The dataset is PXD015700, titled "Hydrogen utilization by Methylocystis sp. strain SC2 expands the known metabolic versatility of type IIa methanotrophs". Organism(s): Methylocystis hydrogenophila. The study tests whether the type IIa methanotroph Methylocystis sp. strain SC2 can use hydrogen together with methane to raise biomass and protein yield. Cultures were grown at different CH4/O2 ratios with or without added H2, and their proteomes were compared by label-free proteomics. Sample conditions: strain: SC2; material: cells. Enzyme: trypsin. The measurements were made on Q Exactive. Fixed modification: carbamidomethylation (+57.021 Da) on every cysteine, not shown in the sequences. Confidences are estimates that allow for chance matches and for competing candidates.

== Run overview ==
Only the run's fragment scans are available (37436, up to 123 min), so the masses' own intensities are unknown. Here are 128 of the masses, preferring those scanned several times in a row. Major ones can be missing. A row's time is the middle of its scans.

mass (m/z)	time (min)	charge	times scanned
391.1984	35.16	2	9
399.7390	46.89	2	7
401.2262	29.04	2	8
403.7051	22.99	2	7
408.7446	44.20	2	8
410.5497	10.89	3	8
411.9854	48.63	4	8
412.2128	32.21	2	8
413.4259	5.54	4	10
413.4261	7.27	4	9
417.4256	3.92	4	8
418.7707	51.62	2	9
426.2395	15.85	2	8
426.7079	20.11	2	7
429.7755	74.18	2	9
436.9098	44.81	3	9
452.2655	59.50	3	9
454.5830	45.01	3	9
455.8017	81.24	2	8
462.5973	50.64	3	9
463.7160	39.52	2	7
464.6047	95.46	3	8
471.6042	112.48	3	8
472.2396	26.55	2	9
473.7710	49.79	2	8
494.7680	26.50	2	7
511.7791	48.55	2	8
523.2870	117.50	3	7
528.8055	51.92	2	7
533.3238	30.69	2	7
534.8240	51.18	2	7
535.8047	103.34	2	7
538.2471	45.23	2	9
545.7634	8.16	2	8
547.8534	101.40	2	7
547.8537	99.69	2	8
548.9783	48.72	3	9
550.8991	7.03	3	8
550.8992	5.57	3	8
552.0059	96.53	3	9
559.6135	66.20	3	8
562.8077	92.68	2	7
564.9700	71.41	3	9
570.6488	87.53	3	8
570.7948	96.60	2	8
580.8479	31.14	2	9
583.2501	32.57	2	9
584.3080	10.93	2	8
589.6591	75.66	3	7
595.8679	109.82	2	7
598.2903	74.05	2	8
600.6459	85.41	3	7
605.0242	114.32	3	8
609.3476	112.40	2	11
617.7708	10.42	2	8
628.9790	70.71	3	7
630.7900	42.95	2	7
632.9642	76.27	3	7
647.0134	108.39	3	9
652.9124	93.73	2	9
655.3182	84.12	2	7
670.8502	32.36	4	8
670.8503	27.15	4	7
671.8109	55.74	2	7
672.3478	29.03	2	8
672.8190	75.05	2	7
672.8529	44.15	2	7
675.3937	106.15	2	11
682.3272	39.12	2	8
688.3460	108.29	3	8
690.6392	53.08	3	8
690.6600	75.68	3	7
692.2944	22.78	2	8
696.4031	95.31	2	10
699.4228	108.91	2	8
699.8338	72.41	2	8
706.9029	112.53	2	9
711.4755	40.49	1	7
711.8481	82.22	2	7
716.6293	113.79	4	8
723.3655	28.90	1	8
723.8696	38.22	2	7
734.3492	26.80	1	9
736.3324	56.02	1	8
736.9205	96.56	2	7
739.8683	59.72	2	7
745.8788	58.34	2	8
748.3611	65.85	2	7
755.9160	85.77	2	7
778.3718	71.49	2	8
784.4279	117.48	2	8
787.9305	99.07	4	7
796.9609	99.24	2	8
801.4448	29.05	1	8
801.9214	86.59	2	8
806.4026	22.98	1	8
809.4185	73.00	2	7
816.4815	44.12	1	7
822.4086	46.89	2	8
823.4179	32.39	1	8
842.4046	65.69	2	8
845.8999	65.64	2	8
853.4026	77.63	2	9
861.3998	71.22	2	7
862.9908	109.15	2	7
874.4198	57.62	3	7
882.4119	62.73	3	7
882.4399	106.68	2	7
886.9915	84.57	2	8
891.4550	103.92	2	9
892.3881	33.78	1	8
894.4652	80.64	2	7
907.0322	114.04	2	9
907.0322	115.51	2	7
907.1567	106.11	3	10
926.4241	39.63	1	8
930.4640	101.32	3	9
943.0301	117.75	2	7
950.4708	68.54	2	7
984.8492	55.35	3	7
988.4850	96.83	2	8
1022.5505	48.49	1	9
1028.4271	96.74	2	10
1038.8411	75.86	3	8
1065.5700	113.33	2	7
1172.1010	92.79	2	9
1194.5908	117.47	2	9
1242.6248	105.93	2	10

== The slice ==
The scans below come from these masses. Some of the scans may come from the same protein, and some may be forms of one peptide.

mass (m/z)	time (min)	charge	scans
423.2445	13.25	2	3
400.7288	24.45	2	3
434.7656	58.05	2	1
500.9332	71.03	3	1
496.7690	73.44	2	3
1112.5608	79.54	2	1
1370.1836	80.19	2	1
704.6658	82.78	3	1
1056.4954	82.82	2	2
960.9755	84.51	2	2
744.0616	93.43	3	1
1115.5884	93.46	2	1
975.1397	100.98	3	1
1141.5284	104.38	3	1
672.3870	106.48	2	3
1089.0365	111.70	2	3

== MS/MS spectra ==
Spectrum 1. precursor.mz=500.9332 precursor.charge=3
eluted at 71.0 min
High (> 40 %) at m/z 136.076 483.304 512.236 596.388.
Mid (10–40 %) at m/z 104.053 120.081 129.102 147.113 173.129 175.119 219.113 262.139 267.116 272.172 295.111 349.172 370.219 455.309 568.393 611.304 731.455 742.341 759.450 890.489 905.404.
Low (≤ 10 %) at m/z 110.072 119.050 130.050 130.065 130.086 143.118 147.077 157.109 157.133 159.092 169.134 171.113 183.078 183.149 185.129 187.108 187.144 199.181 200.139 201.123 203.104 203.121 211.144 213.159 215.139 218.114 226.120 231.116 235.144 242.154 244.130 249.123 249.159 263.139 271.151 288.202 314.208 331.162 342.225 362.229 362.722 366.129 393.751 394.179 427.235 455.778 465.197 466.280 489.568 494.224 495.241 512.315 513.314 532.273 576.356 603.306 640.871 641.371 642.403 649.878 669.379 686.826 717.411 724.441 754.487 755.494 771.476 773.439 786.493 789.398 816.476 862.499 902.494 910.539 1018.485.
Peak identities: y1 +K = 147.113, y2 +D = 262.139, y3 +S = 349.172, y4 +Y = 512.236, y5 +V = 611.304, y6 +M = 742.341, y7 +Y = 905.404, y8 +I = 1018.485, b2 +RN = 271.151, b3 +V = 370.219, b4 +L = 483.304, b4++ = 242.154, b5 +I = 596.388, b6 +Y = 759.450, b7 +M = 890.489, y1-H2O = 129.102, y1-NH3 = 130.086, y2-H2O = 244.130, y3-H2O = 331.162, y4-H2O = 494.224, b4-NH3 = 466.280, a3 = 342.225, a4 = 455.309, a5 = 568.393, a6 = 731.455, a7 = 862.499, int. MV-CO = 203.121, int. VL = 213.159, int. MV = 231.116, int. VY-CO = 235.144, int. VY = 263.139, int. YM-CO = 267.116, int. YM = 295.111, int. YSD = 366.129, int. YMV = 394.179, int. VYSD = 465.197, immonium M = 104.053, immonium Y = 136.076
Matches:
1. RNVLIYMVYSDK (0.99)
Protein: CreA family protein (F7D13_02500, A0ABX6EEB4, Methylocystis rosea)

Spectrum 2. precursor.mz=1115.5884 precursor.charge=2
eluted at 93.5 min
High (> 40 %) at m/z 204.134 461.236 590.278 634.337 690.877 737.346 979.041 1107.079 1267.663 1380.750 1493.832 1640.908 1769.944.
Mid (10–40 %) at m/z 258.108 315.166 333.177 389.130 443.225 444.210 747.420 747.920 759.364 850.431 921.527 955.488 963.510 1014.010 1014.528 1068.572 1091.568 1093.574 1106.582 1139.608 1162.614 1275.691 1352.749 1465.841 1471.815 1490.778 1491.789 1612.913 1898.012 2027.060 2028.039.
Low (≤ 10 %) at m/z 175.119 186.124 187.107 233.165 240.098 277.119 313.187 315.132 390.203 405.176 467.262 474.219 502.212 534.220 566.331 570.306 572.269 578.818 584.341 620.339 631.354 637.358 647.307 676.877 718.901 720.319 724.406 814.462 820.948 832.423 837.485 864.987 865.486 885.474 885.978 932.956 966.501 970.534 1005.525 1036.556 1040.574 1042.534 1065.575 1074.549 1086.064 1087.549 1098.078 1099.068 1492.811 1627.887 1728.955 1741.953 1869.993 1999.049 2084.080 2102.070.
Peak identities: y2 +GK = 204.134, y3 +E = 333.177, y4 +Q = 461.236, y5 +E = 590.278, y6 +F = 737.346, y7 +I = 850.431, y8 +I = 963.510, y9 +Q = 1091.568, y10 +A = 1162.614, y11 +L = 1275.691, y13 +PV = 1471.815, y14++ +R = 814.462, y15 +T = 1728.955, y15++ = 864.987, y16++ +I = 921.527, y17++ +D = 979.041, y18++ +D = 1036.556, b4 = 389.130, b5 +I = 502.212, b7 +TR = 759.364, b9 +PV = 955.488, b10 +L = 1068.572, b11 +A = 1139.608, b11++ = 570.306, b12 +Q = 1267.663, b12++ = 634.337, b13 +I = 1380.750, b13++ = 690.877, b14 +I = 1493.832, b14++ = 747.420, b15 +F = 1640.908, b15++ = 820.948, b16 +E = 1769.944, b16++ = 885.474, b17 +Q = 1898.012, b18 +E = 2027.060, b19 +G = 2084.080, b19++ = 1042.534, y2-H2O = 186.124, y2-NH3 = 187.107, y3-H2O = 315.166, y4-H2O = 443.225, y4-NH3 = 444.210, y5-H2O = 572.269, y6-NH3 = 720.319, y7-H2O = 832.423, y9-NH3 = 1074.549, y17-NH3++ = 970.534, a5 = 474.219, a10 = 1040.574, a13 = 1352.749, a14 = 1465.841, a15 = 1612.913, a16 = 1741.953, a18 = 1999.049, precursor-H2O++ = 1106.582, precursor-NH3++ = 1107.079, int. EQ-H2O = 240.098, int. EQ = 258.108, int. FE = 277.119, int. LAQ = 313.187, int. QEG = 315.132, int. IFE = 390.203, int. FEQ = 405.176, int. FEQE = 534.220, b14++ isotope = 747.920, y15++ isotope = 865.486, b16++ isotope = 885.978
Matches:
1. TGDDITRPVLAQIIFEQEGK (0.99)
Protein: Polyhydroxyalkanoate synthesis repressor PhaR (phaR, A0ABX6EFH4, Methylocystis rosea)

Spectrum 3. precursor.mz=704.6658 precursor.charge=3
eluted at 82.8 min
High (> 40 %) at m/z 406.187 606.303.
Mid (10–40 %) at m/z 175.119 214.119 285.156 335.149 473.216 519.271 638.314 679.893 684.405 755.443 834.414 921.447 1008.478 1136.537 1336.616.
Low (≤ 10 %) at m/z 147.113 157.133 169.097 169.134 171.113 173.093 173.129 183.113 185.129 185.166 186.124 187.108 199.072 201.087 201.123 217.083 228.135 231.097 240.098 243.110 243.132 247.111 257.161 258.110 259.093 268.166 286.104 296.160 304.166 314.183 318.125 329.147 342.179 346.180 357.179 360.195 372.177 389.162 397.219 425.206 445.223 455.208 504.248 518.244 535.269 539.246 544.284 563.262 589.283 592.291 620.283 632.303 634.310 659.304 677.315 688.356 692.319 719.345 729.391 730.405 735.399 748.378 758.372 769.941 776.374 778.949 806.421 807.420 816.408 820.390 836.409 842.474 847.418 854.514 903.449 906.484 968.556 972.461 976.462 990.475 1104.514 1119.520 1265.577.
Peak identities: y1 +R = 175.119, y2 +C = 335.149, y3 +A = 406.187, y4 +L = 519.271, y5 +S = 606.303, y7 +EV = 834.414, y8 +S = 921.447, y9 +S = 1008.478, y10 +Q = 1136.537, y11 +E = 1265.577, y12 +A = 1336.616, y15++ +FGV = 820.390, b3 +GGV = 214.119, b4 +A = 285.156, b5 +G = 342.179, b6 +M = 473.216, b7 +F = 620.283, b9 +GV = 776.374, b10 +A = 847.418, b11 +E = 976.462, b12 +Q = 1104.514, y2-NH3 = 318.125, y3-NH3 = 389.162, y7-H2O = 816.408, y9-H2O = 990.475, y10-NH3 = 1119.520, b6-H2O = 455.208, b8-H2O = 659.304, b9-H2O = 758.372, a3 = 186.124, a4 = 257.161, a5 = 314.183, a6 = 445.223, a7 = 592.291, a9 = 748.378, int. LA-CO = 157.133, int. VS-H2O = 169.097, int. VA = 171.113, int. AE-CO = 173.093, int. SL-CO = 173.129, int. SL-H2O = 183.113, int. LA = 185.129, int. VS = 187.108, int. SE-H2O = 199.072, int. AE = 201.087, int. SL = 201.123, int. SE = 217.083, int. GVA = 228.135, int. EQ-H2O = 240.098, int. EQ = 258.110, int. FGV = 304.166, int. AEQ = 329.147, int. GVAE = 357.179
Matches:
1. GGVAGMFGVAEQSSEVSLACR (0.99)
Protein: CreA family protein (F7D13_02500, A0ABX6EEB4, Methylocystis rosea)

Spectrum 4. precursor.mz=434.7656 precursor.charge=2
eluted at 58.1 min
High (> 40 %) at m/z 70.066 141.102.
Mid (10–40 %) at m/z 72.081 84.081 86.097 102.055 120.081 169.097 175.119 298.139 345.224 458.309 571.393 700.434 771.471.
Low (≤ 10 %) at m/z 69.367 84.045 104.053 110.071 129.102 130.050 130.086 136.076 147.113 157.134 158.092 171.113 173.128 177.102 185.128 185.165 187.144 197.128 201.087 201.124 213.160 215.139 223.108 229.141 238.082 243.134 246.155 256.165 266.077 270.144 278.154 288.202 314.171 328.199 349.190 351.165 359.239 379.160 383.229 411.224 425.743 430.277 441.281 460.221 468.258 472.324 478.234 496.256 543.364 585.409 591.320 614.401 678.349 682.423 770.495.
Peak identities: y1 +R = 175.119, y2 +L = 288.202, y3 +G = 345.224, y4 +L = 458.309, y5 +I = 571.393, y6 +E = 700.434, y7 +A = 771.471, b2 +PA = 169.097, b3 +E = 298.139, b4 +I = 411.224, y1-NH3 = 158.092, y3-NH3 = 328.199, y4-NH3 = 441.281, y6-H2O = 682.423, a2 = 141.102, a3 = 270.144, a4 = 383.229, int. LG = 171.113, int. AE = 201.087, int. EI-CO = 215.139, int. EI = 243.134, int. AEI = 314.171, immonium P = 70.066, immonium E-H2O = 84.045, immonium L/I = 86.097, immonium E = 102.055
Matches:
1. PAEILGLR (0.99)
Protein: Amidohydrolase family protein (F7D13_00175, A0ABX6EC44, Methylocystis rosea)

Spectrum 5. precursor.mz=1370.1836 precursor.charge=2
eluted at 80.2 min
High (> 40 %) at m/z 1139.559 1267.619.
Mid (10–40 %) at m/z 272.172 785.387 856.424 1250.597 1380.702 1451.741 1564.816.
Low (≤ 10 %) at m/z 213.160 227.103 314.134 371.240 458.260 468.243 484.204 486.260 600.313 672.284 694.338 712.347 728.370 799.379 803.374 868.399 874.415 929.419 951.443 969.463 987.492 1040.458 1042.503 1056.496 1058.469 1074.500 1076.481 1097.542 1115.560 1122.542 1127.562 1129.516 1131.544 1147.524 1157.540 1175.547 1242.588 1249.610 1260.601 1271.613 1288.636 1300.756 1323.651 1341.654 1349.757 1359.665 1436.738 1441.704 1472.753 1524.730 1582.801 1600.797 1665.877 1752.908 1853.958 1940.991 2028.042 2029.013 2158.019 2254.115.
Peak identities: y10 = 1139.559, y11 +Q = 1267.619, y12 +I = 1380.702, y13 +A = 1451.741, y14 +L = 1564.816, y15 +T = 1665.877, y16 +S = 1752.908, y17 +T = 1853.958, y18 +S = 1940.991, y19 +S = 2028.042, y21++ +PE = 1127.562, b2 +LV = 213.160, b5 +EGS = 486.260, b7 +PE = 712.347, b8 +S = 799.379, b11 +STS = 1074.500, b12 +T = 1175.547, b13 +L = 1288.636, b14 +A = 1359.665, b15 +I = 1472.753, b16 +Q = 1600.797, b22 = 2254.115, y10-NH3 = 1122.542, y11-H2O = 1249.610, y11-NH3 = 1250.597, b5-H2O = 468.243, b7-H2O = 694.338, b9-H2O = 868.399, b10-H2O = 969.463, b11-H2O = 1056.496, b12-H2O = 1157.540, b14-H2O = 1341.654, b16-H2O = 1582.801, a5 = 458.260, int. PE = 227.103, int. SPE = 314.134
Matches:
1. LVEGSPESSTSTLAIQPWAGQNEIPK (0.90)
Protein: CreA family protein (F7D13_02500, A0ABX6EEB4, Methylocystis rosea)

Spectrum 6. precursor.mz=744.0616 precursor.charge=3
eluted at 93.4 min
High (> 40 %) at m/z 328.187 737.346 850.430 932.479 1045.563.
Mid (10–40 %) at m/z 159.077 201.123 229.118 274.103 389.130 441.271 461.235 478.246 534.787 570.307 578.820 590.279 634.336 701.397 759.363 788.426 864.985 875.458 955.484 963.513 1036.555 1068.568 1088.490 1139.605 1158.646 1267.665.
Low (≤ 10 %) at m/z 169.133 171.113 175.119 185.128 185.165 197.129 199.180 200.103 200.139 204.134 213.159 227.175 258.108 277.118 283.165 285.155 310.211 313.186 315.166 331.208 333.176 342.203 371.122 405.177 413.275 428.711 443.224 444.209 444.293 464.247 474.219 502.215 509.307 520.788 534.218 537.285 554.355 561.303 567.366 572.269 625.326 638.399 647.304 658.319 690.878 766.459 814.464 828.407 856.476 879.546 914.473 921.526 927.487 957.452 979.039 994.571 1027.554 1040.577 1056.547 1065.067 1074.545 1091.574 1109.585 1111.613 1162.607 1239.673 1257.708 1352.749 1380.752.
The same neutral mass as scan 2, at another charge and at about the same time. The peaks in common include scan 2's y8, y9, y10, y14++, y15++, y16++, y17++ and y18++.
Peak identities: y2 +GK = 204.134, y3 +E = 333.176, y4 +Q = 461.235, y5 +E = 590.279, y6 +F = 737.346, y7 +I = 850.430, y8 +I = 963.513, y9 +Q = 1091.574, y10 +A = 1162.607, y14++ = 814.464, y15++ +T = 864.985, y16++ +I = 921.526, y17++ +D = 979.039, y18++ +D = 1036.555, y19++ +G = 1065.067, b2 +TG = 159.077, b3 +D = 274.103, b4 +D = 389.130, b5 +I = 502.215, b7 +TR = 759.363, b8++ +P = 428.711, b9 +V = 955.484, b9++ = 478.246, b10 +L = 1068.568, b10++ = 534.787, b11 +A = 1139.605, b11++ = 570.307, b12 +Q = 1267.665, b12++ = 634.336, b13 +I = 1380.752, b13++ = 690.878, y3-H2O = 315.166, y4-H2O = 443.224, y4-NH3 = 444.209, y5-H2O = 572.269, y9-NH3 = 1074.545, y9-H2O++ = 537.285, y15-NH3++ = 856.476, y18-H2O++ = 1027.554, y19-NH3++ = 1056.547, b4-H2O = 371.122, b11-H2O++ = 561.303, b12-H2O++ = 625.326, a5 = 474.219, a9 = 927.487, a10 = 1040.577, a11 = 1111.613, a12 = 1239.673, a13 = 1352.749, int. PV-CO = 169.133, int. LA = 185.128, int. VL-CO = 185.165, int. PV = 197.129, int. II-CO = 199.180, int. AQ = 200.103, int. VL = 213.159, int. II = 227.175, int. EQ = 258.108, int. FE = 277.118, int. PVL = 310.211, int. LAQ = 313.186, int. FEQ = 405.177, int. PVLAQ = 509.307, int. FEQE = 534.218
Matches:
1. TGDDITRPVLAQIIFEQEGK (0.99)
Protein: Polyhydroxyalkanoate synthesis repressor PhaR (phaR, A0ABX6EFH4, Methylocystis rosea)
Looks chimeric with: DIVLIGSSGAELGVR [z=2] - y1 = 175.119, b2 = 229.118, b3 = 328.187, y3 = 331.208, b4 = 441.271, y4 = 444.293, b5 = 554.355, y7 = 701.397, y8 = 788.426, y9 = 875.458, y10 = 932.479, y11 = 1045.563, y12 = 1158.646, y13 = 1257.708

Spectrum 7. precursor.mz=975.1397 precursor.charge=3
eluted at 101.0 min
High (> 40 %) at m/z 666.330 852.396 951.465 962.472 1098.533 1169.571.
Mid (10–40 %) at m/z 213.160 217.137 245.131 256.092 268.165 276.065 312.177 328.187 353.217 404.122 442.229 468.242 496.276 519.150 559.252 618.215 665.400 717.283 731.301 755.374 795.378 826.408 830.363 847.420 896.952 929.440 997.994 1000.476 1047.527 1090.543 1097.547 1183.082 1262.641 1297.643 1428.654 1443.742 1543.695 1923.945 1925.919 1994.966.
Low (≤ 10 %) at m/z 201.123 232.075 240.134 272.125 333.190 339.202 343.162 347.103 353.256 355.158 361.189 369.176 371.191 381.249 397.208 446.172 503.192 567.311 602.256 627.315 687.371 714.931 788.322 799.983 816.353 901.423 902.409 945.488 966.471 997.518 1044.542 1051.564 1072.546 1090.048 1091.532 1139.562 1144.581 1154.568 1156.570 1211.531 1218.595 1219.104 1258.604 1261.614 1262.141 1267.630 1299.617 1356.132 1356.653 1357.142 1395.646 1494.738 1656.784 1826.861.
Peak identities: y2 +HR = 312.177, y6 = 666.330, y7 +E = 795.378, y8 +G = 852.396, y9 +V = 951.465, y10 +F = 1098.533, y11 +A = 1169.571, y12 +Q = 1297.643, y13 +M = 1428.654, y14 +D = 1543.695, y15 +I = 1656.784, y17 +GL = 1826.861, y18 +P = 1923.945, y18++ = 962.472, y19 +A = 1994.966, y19++ = 997.994, y20++ +V = 1047.527, y23++ +GDV = 1183.082, y24++ +A = 1218.595, y26++ +DC = 1356.132, b2 +VI = 213.160, b3 +D = 328.187, b5 +CA = 559.252, b7 +GD = 731.301, b8 +V = 830.363, b9 +V = 929.440, b10 +A = 1000.476, b11 +P = 1097.547, b12 +G = 1154.568, b13 +L = 1267.630, int. CA = 232.075, int. VAP = 268.165, int. GDV = 272.125, int. DC = 276.065, int. APGL = 339.202, int. AGDV = 343.162, int. DCA = 347.103, int. EPGA = 355.158, int. GDVV = 371.191, int. PGLI = 381.249, int. DCAG = 404.122, int. DMQA = 446.172, int. PGLID = 496.276, int. PGLIDM = 627.315, y24++ isotope = 1219.104
Matches:
1. VIDCAGDVVAPGLIDMQAFVGEPGAEHR (0.99)
Protein: Amidohydrolase family protein (F7D13_00175, A0ABX6EC44, Methylocystis rosea)

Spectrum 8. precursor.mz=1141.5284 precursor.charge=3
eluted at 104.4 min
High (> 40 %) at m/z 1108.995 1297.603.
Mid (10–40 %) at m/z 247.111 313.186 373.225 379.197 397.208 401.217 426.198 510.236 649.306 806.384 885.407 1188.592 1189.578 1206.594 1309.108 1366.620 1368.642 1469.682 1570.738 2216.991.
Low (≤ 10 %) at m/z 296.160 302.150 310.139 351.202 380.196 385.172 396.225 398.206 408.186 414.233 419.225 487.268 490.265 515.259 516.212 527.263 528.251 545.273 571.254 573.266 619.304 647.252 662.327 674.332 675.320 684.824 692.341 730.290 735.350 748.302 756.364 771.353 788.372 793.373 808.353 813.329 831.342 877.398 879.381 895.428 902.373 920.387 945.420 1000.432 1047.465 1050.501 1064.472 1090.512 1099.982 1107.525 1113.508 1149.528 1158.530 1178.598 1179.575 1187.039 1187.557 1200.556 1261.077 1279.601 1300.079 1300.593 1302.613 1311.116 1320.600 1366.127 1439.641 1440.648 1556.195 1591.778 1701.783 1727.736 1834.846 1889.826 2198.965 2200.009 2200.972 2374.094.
Peak identities: y11 = 1200.556, y12 +P = 1297.603, y12++ = 649.306, y13 +A = 1368.642, y13++ = 684.824, y14 +T = 1469.682, y14++ = 735.350, y15 +T = 1570.738, y16 +M = 1701.783, y18 +GM = 1889.826, y18++ = 945.420, y21 +PTE = 2216.991, y21++ = 1108.995, y22++ +V = 1158.530, y23++ +G = 1187.039, y25++ +PF = 1309.108, y26++ +N = 1366.127, y27++ +F = 1439.641, b3 +QAL = 313.186, b4 +T = 414.233, b5 +M = 545.273, b6 +F = 692.341, b7 +N = 806.384, b9 +PF = 1050.501, b10 +G = 1107.525, b11 +V = 1206.594, y12-H2O = 1279.601, y21-H2O = 2198.965, y21-H2O++ = 1099.982, y22-H2O++ = 1149.528, y25-H2O++ = 1300.079, y25-NH3++ = 1300.593, b3-NH3 = 296.160, b4-H2O = 396.225, b4-NH3 = 397.208, b5-H2O = 527.263, b5-NH3 = 528.251, b6-H2O = 674.332, b6-NH3 = 675.320, b7-H2O = 788.372, b10-NH3 = 1090.512, b11-H2O = 1188.592, b11-NH3 = 1189.578, b17-H2O = 1834.846, a11 = 1178.598, int. PFG = 302.150, int. PTEG = 385.172, int. PFGV = 401.217, int. PTEGM = 516.212, int. PTEGMM = 647.252
Matches:
1. QALTMFNPFGVPTEGMMTTAPTLDEQEN[Ammonia-loss]GGVR (0.30)
2. QALTMFNPFGVPTEGMMTTAPTLDEQ[Ammonia-loss]ENGGVR (0.05)
Same sequence; the site is what is uncertain.
Protein: Polyhydroxyalkanoate synthesis repressor PhaR (phaR, A0ABX6EFH4, Methylocystis rosea), if the peptide is right

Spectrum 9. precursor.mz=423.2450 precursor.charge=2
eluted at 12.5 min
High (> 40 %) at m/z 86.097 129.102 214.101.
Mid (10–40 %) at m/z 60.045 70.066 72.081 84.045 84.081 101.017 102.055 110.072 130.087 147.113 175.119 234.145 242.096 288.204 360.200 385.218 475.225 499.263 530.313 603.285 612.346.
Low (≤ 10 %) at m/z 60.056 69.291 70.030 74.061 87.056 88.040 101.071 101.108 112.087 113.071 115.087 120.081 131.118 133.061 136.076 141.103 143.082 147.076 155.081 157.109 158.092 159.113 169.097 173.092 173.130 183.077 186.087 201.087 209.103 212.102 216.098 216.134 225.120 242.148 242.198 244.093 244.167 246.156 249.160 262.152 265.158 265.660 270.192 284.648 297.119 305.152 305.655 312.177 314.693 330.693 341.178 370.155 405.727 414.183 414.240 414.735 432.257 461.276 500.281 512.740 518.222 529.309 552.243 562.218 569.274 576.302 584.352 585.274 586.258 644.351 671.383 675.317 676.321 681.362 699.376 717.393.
Peak identities: y1 +K = 147.113, y2 +S = 234.145, y4 +NL = 461.276, y5 +D = 576.302, b2 +RI = 270.192, b3 +D = 385.218, b4 +N = 499.263, b5 +L = 612.346, b6 +S = 699.376, y1-H2O = 129.102, y1-NH3 = 130.087, y2-H2O = 216.134, b6-H2O = 681.362, a2 = 242.198, a5 = 584.352, a6 = 671.383, precursor-H2O++ = 414.240, precursor-NH3++ = 414.735, immonium S = 60.045, immonium K-NH3 = 84.081, immonium L/I = 86.097, immonium N = 87.056, immonium D = 88.040, immonium K = 101.108, immonium R-NH3 = 112.087
Matches:
1. RIDNLSK (0.95)
Protein: Polyhydroxyalkanoate synthesis repressor PhaR (phaR, A0ABX6EFH4, Methylocystis rosea)

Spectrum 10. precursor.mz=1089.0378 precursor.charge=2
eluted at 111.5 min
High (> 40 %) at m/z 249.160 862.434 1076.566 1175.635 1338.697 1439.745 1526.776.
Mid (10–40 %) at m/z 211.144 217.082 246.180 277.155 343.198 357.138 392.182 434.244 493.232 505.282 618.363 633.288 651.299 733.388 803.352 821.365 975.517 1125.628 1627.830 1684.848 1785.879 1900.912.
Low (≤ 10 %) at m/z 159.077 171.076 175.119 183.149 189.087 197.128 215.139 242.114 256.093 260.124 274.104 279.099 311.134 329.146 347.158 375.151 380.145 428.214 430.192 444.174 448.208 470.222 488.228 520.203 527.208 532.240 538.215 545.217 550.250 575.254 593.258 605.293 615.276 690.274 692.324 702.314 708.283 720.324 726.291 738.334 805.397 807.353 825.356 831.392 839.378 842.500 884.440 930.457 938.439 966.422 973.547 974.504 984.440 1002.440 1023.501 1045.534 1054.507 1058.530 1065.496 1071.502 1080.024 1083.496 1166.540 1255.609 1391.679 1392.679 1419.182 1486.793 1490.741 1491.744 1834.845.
Peak identities: y2 +VK = 246.180, y4 +GM = 434.244, y5 +A = 505.282, y6 +L = 618.363, y7 +D = 733.388, y8 +E = 862.434, y9 +L = 975.517, y10 +T = 1076.566, y11 +V = 1175.635, y12 +Y = 1338.697, y13 +T = 1439.745, y14 +S = 1526.776, y15 +T = 1627.830, y16 +G = 1684.848, y17 +T = 1785.879, y18 +D = 1900.912, b2 +LY = 277.155, b3 +D = 392.182, b4 +T = 493.232, b5 +G = 550.250, b6 +T = 651.299, b7 +S = 738.334, b8 +T = 839.378, b9 +Y = 1002.440, y17-H2O++ = 884.440, b5-H2O = 532.240, b6-H2O = 633.288, b7-H2O = 720.324, b8-H2O = 821.365, b9-H2O = 984.440, b10-H2O = 1083.496, a2 = 249.160, precursor-H2O++ = 1080.024, int. TG = 159.077, int. TS-H2O = 171.076, int. TS = 189.087, int. TL-H2O = 197.128, int. TL = 215.139, int. DT = 217.082, int. TGT-H2O = 242.114, int. DTG-H2O = 256.093, int. TGT = 260.124, int. DTG = 274.104, int. YD = 279.099, int. TGTS = 347.158, int. DTGT = 375.151, int. YDT = 380.145
Matches:
1. LYDTGTSTYVTLEDLAGMVK (0.99)
Protein: Polyhydroxyalkanoate synthesis repressor PhaR (phaR, A0ABX6EFH4, Methylocystis rosea)

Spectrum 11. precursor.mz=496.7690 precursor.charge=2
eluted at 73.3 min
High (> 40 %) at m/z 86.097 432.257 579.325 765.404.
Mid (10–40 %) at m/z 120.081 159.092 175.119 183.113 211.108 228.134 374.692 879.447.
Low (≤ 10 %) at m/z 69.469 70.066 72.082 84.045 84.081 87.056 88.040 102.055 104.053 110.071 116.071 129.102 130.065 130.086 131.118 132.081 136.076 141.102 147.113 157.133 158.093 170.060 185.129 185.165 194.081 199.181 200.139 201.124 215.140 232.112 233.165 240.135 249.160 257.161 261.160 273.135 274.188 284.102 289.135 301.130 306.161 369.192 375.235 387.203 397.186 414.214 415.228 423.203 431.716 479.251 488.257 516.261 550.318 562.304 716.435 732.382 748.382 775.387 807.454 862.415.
Peak identities: y1 +R = 175.119, y2 +V = 274.188, y3 +T = 375.235, y4 +G = 432.257, y5 +F = 579.325, y6 +W = 765.404, y7 +N = 879.447, b2 +LN = 228.134, b3 +W = 414.214, y1-NH3 = 158.093, y2-NH3 = 257.161, y4-NH3 = 415.228, y5-NH3 = 562.304, y6-NH3 = 748.382, y6-NH3++ = 374.692, y7-NH3 = 862.415, y7-NH3++ = 431.716, b2-NH3 = 211.108, b3-NH3 = 397.186, a2 = 200.139, precursor-NH3++ = 488.257, int. TV-H2O = 183.113, int. TV = 201.124, int. NW-CO = 273.135, int. NW = 301.130, immonium V = 72.082, immonium L/I = 86.097, immonium N = 87.056, immonium F = 120.081, immonium W = 159.092
Matches:
1. LNWFGTVR (0.99)
Protein: Outer-membrane immunogenic protein (LMG27198_01830, A0A9W6LQB5, Methylocystis echinoides)

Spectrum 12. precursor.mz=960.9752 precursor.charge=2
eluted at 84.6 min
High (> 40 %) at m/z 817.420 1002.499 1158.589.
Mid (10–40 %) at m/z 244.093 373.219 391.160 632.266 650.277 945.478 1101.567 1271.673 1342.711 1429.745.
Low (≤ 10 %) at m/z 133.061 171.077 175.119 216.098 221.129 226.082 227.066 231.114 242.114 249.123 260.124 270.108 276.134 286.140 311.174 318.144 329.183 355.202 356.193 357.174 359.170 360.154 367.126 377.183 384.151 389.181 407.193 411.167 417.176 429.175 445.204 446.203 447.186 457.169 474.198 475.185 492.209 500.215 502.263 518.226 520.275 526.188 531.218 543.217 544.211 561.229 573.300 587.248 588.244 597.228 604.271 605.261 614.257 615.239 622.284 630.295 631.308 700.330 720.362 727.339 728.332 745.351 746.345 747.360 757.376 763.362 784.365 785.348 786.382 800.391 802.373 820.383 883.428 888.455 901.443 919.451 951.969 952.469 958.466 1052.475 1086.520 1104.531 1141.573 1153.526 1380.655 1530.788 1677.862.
Peak identities: y1 +R = 175.119, y3 +PT = 373.219, y4 +E = 502.263, y5 +A = 573.300, y6 +F = 720.362, y7 +P = 817.420, y8 +A = 888.455, y9 +G = 945.478, y10 +G = 1002.499, y11 +V = 1101.567, y12 +G = 1158.589, y13 +L = 1271.673, y14 +A = 1342.711, y15 +S = 1429.745, y16 +T = 1530.788, y17 +F = 1677.862, b2 +DQ = 244.093, b3 +F = 391.160, b4 +T = 492.209, b6 +SA = 650.277, b7 +L = 763.362, b8 +G = 820.383, b9 +V = 919.451, b12 +GGA = 1104.531, y3-NH3 = 356.193, y7-NH3 = 800.391, y12-NH3 = 1141.573, b2-H2O = 226.082, b2-NH3 = 227.066, b4-H2O = 474.198, b4-NH3 = 475.185, b5-H2O = 561.229, b6-H2O = 632.266, b7-H2O = 745.351, b8-H2O = 802.373, b9-H2O = 901.443, b10-H2O = 958.466, b12-H2O = 1086.520, a2 = 216.098, a6 = 622.284, precursor-H2O++ = 951.969, precursor-NH3++ = 952.469, int. FT-CO = 221.129, int. FT-H2O = 231.114, int. TSA-H2O = 242.114, int. FT = 249.123, int. TSA = 260.124, int. QF = 276.134, int. SALG = 329.183, int. QFT-H2O = 359.170, int. QFT = 377.183, int. FTSA = 407.193, int. PFAE = 445.204
Matches:
1. DQFTSALGVGGAPFAEPTR (0.99)
Protein: Polyhydroxyalkanoate synthesis repressor PhaR (phaR, A0ABX6EFH4, Methylocystis rosea)

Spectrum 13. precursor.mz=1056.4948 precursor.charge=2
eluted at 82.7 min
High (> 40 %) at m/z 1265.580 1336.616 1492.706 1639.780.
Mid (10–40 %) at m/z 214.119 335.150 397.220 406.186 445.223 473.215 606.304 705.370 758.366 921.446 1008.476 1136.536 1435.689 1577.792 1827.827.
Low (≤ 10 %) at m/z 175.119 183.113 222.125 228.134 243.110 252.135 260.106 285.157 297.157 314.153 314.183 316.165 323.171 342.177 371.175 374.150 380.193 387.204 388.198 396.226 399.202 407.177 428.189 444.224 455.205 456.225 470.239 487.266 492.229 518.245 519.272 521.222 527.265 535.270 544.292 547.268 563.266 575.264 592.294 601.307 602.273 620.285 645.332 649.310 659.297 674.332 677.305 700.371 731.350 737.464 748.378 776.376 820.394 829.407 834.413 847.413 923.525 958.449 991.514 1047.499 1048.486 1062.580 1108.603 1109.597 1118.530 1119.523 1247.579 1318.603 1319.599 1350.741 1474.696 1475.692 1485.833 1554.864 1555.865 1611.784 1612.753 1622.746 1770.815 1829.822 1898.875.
The same neutral mass as scan 3, in a different charge state and at about the same time. The peaks in common include that scan's y5, y7, y8, y9, y10, y11, y12 and y15++.
Peak identities: y1 +R = 175.119, y2 +C = 335.150, y3 +A = 406.186, y4 +L = 519.272, y5 +S = 606.304, y6 +V = 705.370, y7 +E = 834.413, y8 +S = 921.446, y9 +S = 1008.476, y10 +Q = 1136.536, y11 +E = 1265.580, y12 +A = 1336.616, y13 +V = 1435.689, y14 +G = 1492.706, y15 +F = 1639.780, y15++ = 820.394, y16 +M = 1770.815, y17 +G = 1827.827, y18 +A = 1898.875, b3 +GGV = 214.119, b4 +A = 285.157, b5 +G = 342.177, b6 +M = 473.215, b7 +F = 620.285, b8 +G = 677.305, b9 +V = 776.376, b10 +A = 847.413, y10-H2O = 1118.530, y11-H2O = 1247.579, y12-H2O = 1318.603, y12-NH3 = 1319.599, y14-H2O = 1474.696, y14-NH3 = 1475.692, y15-NH3 = 1622.746, b6-H2O = 455.205, b7-H2O = 602.273, b8-H2O = 659.297, b9-H2O = 758.366, b10-H2O = 829.407, b11-H2O = 958.449, a5 = 314.183, a6 = 445.223, a7 = 592.294, a8 = 649.310, a9 = 748.378, precursor-H2O++ = 1047.499, int. GVA = 228.134, int. AGM = 260.106, int. AGMF = 407.177
Matches:
1. GGVAGMFGVAEQSSEVSLACR (0.99)
Protein: CreA family protein (F7D13_02500, A0ABX6EEB4, Methylocystis rosea)

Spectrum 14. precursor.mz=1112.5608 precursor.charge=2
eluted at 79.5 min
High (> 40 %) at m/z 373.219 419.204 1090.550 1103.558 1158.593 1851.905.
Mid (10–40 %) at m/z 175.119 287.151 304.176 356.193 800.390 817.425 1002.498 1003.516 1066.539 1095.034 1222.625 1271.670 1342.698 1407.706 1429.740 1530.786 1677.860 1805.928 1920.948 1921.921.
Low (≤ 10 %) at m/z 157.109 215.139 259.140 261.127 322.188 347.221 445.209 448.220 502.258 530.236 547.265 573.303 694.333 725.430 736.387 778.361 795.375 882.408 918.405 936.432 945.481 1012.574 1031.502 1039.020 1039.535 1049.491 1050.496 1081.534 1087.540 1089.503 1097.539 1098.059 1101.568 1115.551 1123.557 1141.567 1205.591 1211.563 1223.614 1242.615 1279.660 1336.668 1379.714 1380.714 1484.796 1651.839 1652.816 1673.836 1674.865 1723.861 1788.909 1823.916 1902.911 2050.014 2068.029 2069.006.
Against scan 12, the neutral mass is about 303.17 Da heavier. Shared peaks include scan 12's y10, y11, y12, y13, y14, y15, y16 and y17. Shifted by that mass: that scan's b2 to 547.265 (b4 here), b3 to 694.333 (b5 here), b4 to 795.375 (b6 here), b7 to 1066.539 (b9 here), b8 to 1123.557 (b10 here).
Peak identities: y1 +R = 175.119, y3 +PT = 373.219, y4 +E = 502.258, y5 +A = 573.303, y7 +PF = 817.425, y9 +GA = 945.481, y10 +G = 1002.498, y11 +V = 1101.568, y12 +G = 1158.593, y13 +L = 1271.670, y14 +A = 1342.698, y15 +S = 1429.740, y16 +T = 1530.786, y17 +F = 1677.860, y18 +Q = 1805.928, y19 +D = 1920.948, y20++ +R = 1039.020, b2 +FR = 304.176, b3 +D = 419.204, b4 +Q = 547.265, b5 +F = 694.333, b6 +T = 795.375, b7 +S = 882.408, b9 +AL = 1066.539, b10 +G = 1123.557, b11 +V = 1222.625, b12 +G = 1279.660, b13 +G = 1336.668, b14 +A = 1407.706, b16 +PF = 1651.839, b18 +AE = 1851.905, b20 +PT = 2050.014, y1-H2O = 157.109, y2-NH3 = 259.140, y3-NH3 = 356.193, y7-NH3 = 800.390, y12-NH3 = 1141.567, y18-NH3 = 1788.909, y19-H2O = 1902.911, b2-NH3 = 287.151, b4-NH3 = 530.236, b6-NH3 = 778.361, b8-NH3 = 936.432, b9-NH3 = 1049.491, b11-NH3 = 1205.591, a14 = 1379.714, a18 = 1823.916, precursor-H2O++ = 1103.558, int. PFAE = 445.209, b9-NH3 isotope = 1050.496, a14 isotope = 1380.714
Matches:
1. FRDQFTSALGVGGAPFAEPTR (0.99)
Protein: Polyhydroxyalkanoate synthesis repressor PhaR (phaR, A0ABX6EFH4, Methylocystis rosea)

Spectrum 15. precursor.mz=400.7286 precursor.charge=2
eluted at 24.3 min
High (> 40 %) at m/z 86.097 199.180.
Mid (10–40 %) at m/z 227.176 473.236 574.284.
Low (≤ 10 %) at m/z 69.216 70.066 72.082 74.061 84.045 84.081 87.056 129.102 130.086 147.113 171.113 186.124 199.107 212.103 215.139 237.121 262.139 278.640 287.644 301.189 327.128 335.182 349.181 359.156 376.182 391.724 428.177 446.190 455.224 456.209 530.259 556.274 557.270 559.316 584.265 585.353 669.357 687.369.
Peak identities: y1 +K = 147.113, y2 +D = 262.139, y3 +N = 376.182, y4 +P = 473.236, y4++ = 237.121, y5 +T = 574.284, y5++ = 287.644, y6 +L = 687.369, b2 +LL = 227.176, y1-H2O = 129.102, y1-NH3 = 130.086, y3-NH3 = 359.156, y4-H2O = 455.224, y4-NH3 = 456.209, y5-H2O = 556.274, y5-H2O++ = 278.640, y6-H2O = 669.357, y6-H2O++ = 335.182, a2 = 199.180, precursor-H2O++ = 391.724, int. TP-CO = 171.113, int. TP = 199.107, int. PN = 212.103, int. LT = 215.139, int. PND = 327.128, int. TPND = 428.177, immonium P = 70.066, immonium T = 74.061, immonium K-NH3 = 84.081, immonium L/I = 86.097, immonium N = 87.056
Matches:
1. LLTPNDK (0.99)
Protein: CreA family protein (F7D13_02500, A0ABX6EEB4, Methylocystis rosea)

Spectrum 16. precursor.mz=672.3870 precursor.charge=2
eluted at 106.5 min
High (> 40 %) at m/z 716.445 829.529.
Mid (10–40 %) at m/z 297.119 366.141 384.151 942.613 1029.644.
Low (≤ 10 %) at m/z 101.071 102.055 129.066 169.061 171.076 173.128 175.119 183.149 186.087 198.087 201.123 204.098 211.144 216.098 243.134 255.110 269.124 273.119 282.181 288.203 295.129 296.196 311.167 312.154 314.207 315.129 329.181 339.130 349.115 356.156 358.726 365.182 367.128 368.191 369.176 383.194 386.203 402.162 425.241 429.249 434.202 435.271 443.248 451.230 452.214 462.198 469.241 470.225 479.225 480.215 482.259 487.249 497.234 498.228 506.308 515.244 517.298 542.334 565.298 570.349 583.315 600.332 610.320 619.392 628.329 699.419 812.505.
Peak identities: y1 +R = 175.119, y2 +L = 288.203, y3 +F = 435.271, y4 +A = 506.308, y5 +I = 619.392, y6 +P = 716.445, y6++ = 358.726, y7 +L = 829.529, y8 +L = 942.613, y9 +S = 1029.644, b3 +EGQ = 315.129, b4 +S = 402.162, b5 +L = 515.244, b6 +L = 628.329, y6-NH3 = 699.419, y7-NH3 = 812.505, y10-H2O++ = 570.349, b2-H2O = 169.061, b3-H2O = 297.119, b4-H2O = 384.151, b5-H2O = 497.234, b6-H2O = 610.320, a1 = 102.055, a5 = 487.249, a6 = 600.332, int. SL-CO = 173.128, int. LP-CO = 183.149, int. GQ = 186.087, int. QS-H2O = 198.087, int. SL = 201.123, int. LP = 211.144, int. QS = 216.098, int. GQS-H2O = 255.110, int. GQS = 273.119, int. PIA = 282.181, int. SLL-H2O = 296.196, int. SLL = 314.207, int. QSL = 329.181, int. GQSL = 386.203, int. PIAF = 429.249, int. PIAFL = 542.334, immonium Q = 101.071
Matches:
1. EGQSLLPIAFLR (0.99)
Protein: Polyhydroxyalkanoate synthesis repressor PhaR (phaR, A0ABX6EFH4, Methylocystis rosea)

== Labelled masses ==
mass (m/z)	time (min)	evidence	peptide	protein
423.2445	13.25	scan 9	RIDNLSK	phaR
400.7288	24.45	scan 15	LLTPNDK	CreA family protein (A0ABX6EEB4)
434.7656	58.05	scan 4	PAEILGLR	Amidohydrolase family protein (A0ABX6EC44)
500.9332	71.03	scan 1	RNVLIYMVYSDK	CreA family protein (A0ABX6EEB4)
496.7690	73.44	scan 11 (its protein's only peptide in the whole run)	LNWFGTVR	Outer-membrane immunogenic protein (A0A9W6LQB5) (rests on one peptide)
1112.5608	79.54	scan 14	FRDQFTSALGVGGAPFAEPTR	phaR
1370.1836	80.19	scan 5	LVEGSPESSTSTLAIQPWAGQNEIPK	CreA family protein (A0ABX6EEB4)
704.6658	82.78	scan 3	GGVAGMFGVAEQSSEVSLACR	CreA family protein (A0ABX6EEB4)
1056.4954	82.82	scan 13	GGVAGMFGVAEQSSEVSLACR	CreA family protein (A0ABX6EEB4)
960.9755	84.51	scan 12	DQFTSALGVGGAPFAEPTR	phaR
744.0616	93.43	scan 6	TGDDITRPVLAQIIFEQEGK	phaR
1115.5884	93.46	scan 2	TGDDITRPVLAQIIFEQEGK	phaR
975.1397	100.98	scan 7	VIDCAGDVVAPGLIDMQAFVGEPGAEHR	Amidohydrolase family protein (A0ABX6EC44)
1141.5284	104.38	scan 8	QALTMFNPFGVPTEGMMTTAPTLDEQEN[Ammonia-loss]GGVR (only a guess)	phaR, if the peptide is right
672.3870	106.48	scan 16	EGQSLLPIAFLR	phaR
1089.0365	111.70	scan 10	LYDTGTSTYVTLEDLAGMVK	phaR

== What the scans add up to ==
- Scans 1, 3, 5, 13 and 15: 4 peptides of CreA family protein (F7D13_02500, A0ABX6EEB4, Methylocystis rosea). These scans cover residues 40-46, 70-90 and 129-166 of its 172 residues.
- Scans 2, 6, 9, 10, 12, 14 and 16: 6 peptides of Polyhydroxyalkanoate synthesis repressor PhaR (phaR, A0ABX6EFH4, Methylocystis rosea). These scans cover residues 18-37, 49-80, 112-132 and 201-207 of its 208 residues. Scan 8 may belong here too.
- Scans 4 and 7: 2 peptides of Amidohydrolase family protein (F7D13_00175, A0ABX6EC44, Methylocystis rosea). These scans cover residues 55-82 and 367-374 of its 433 residues.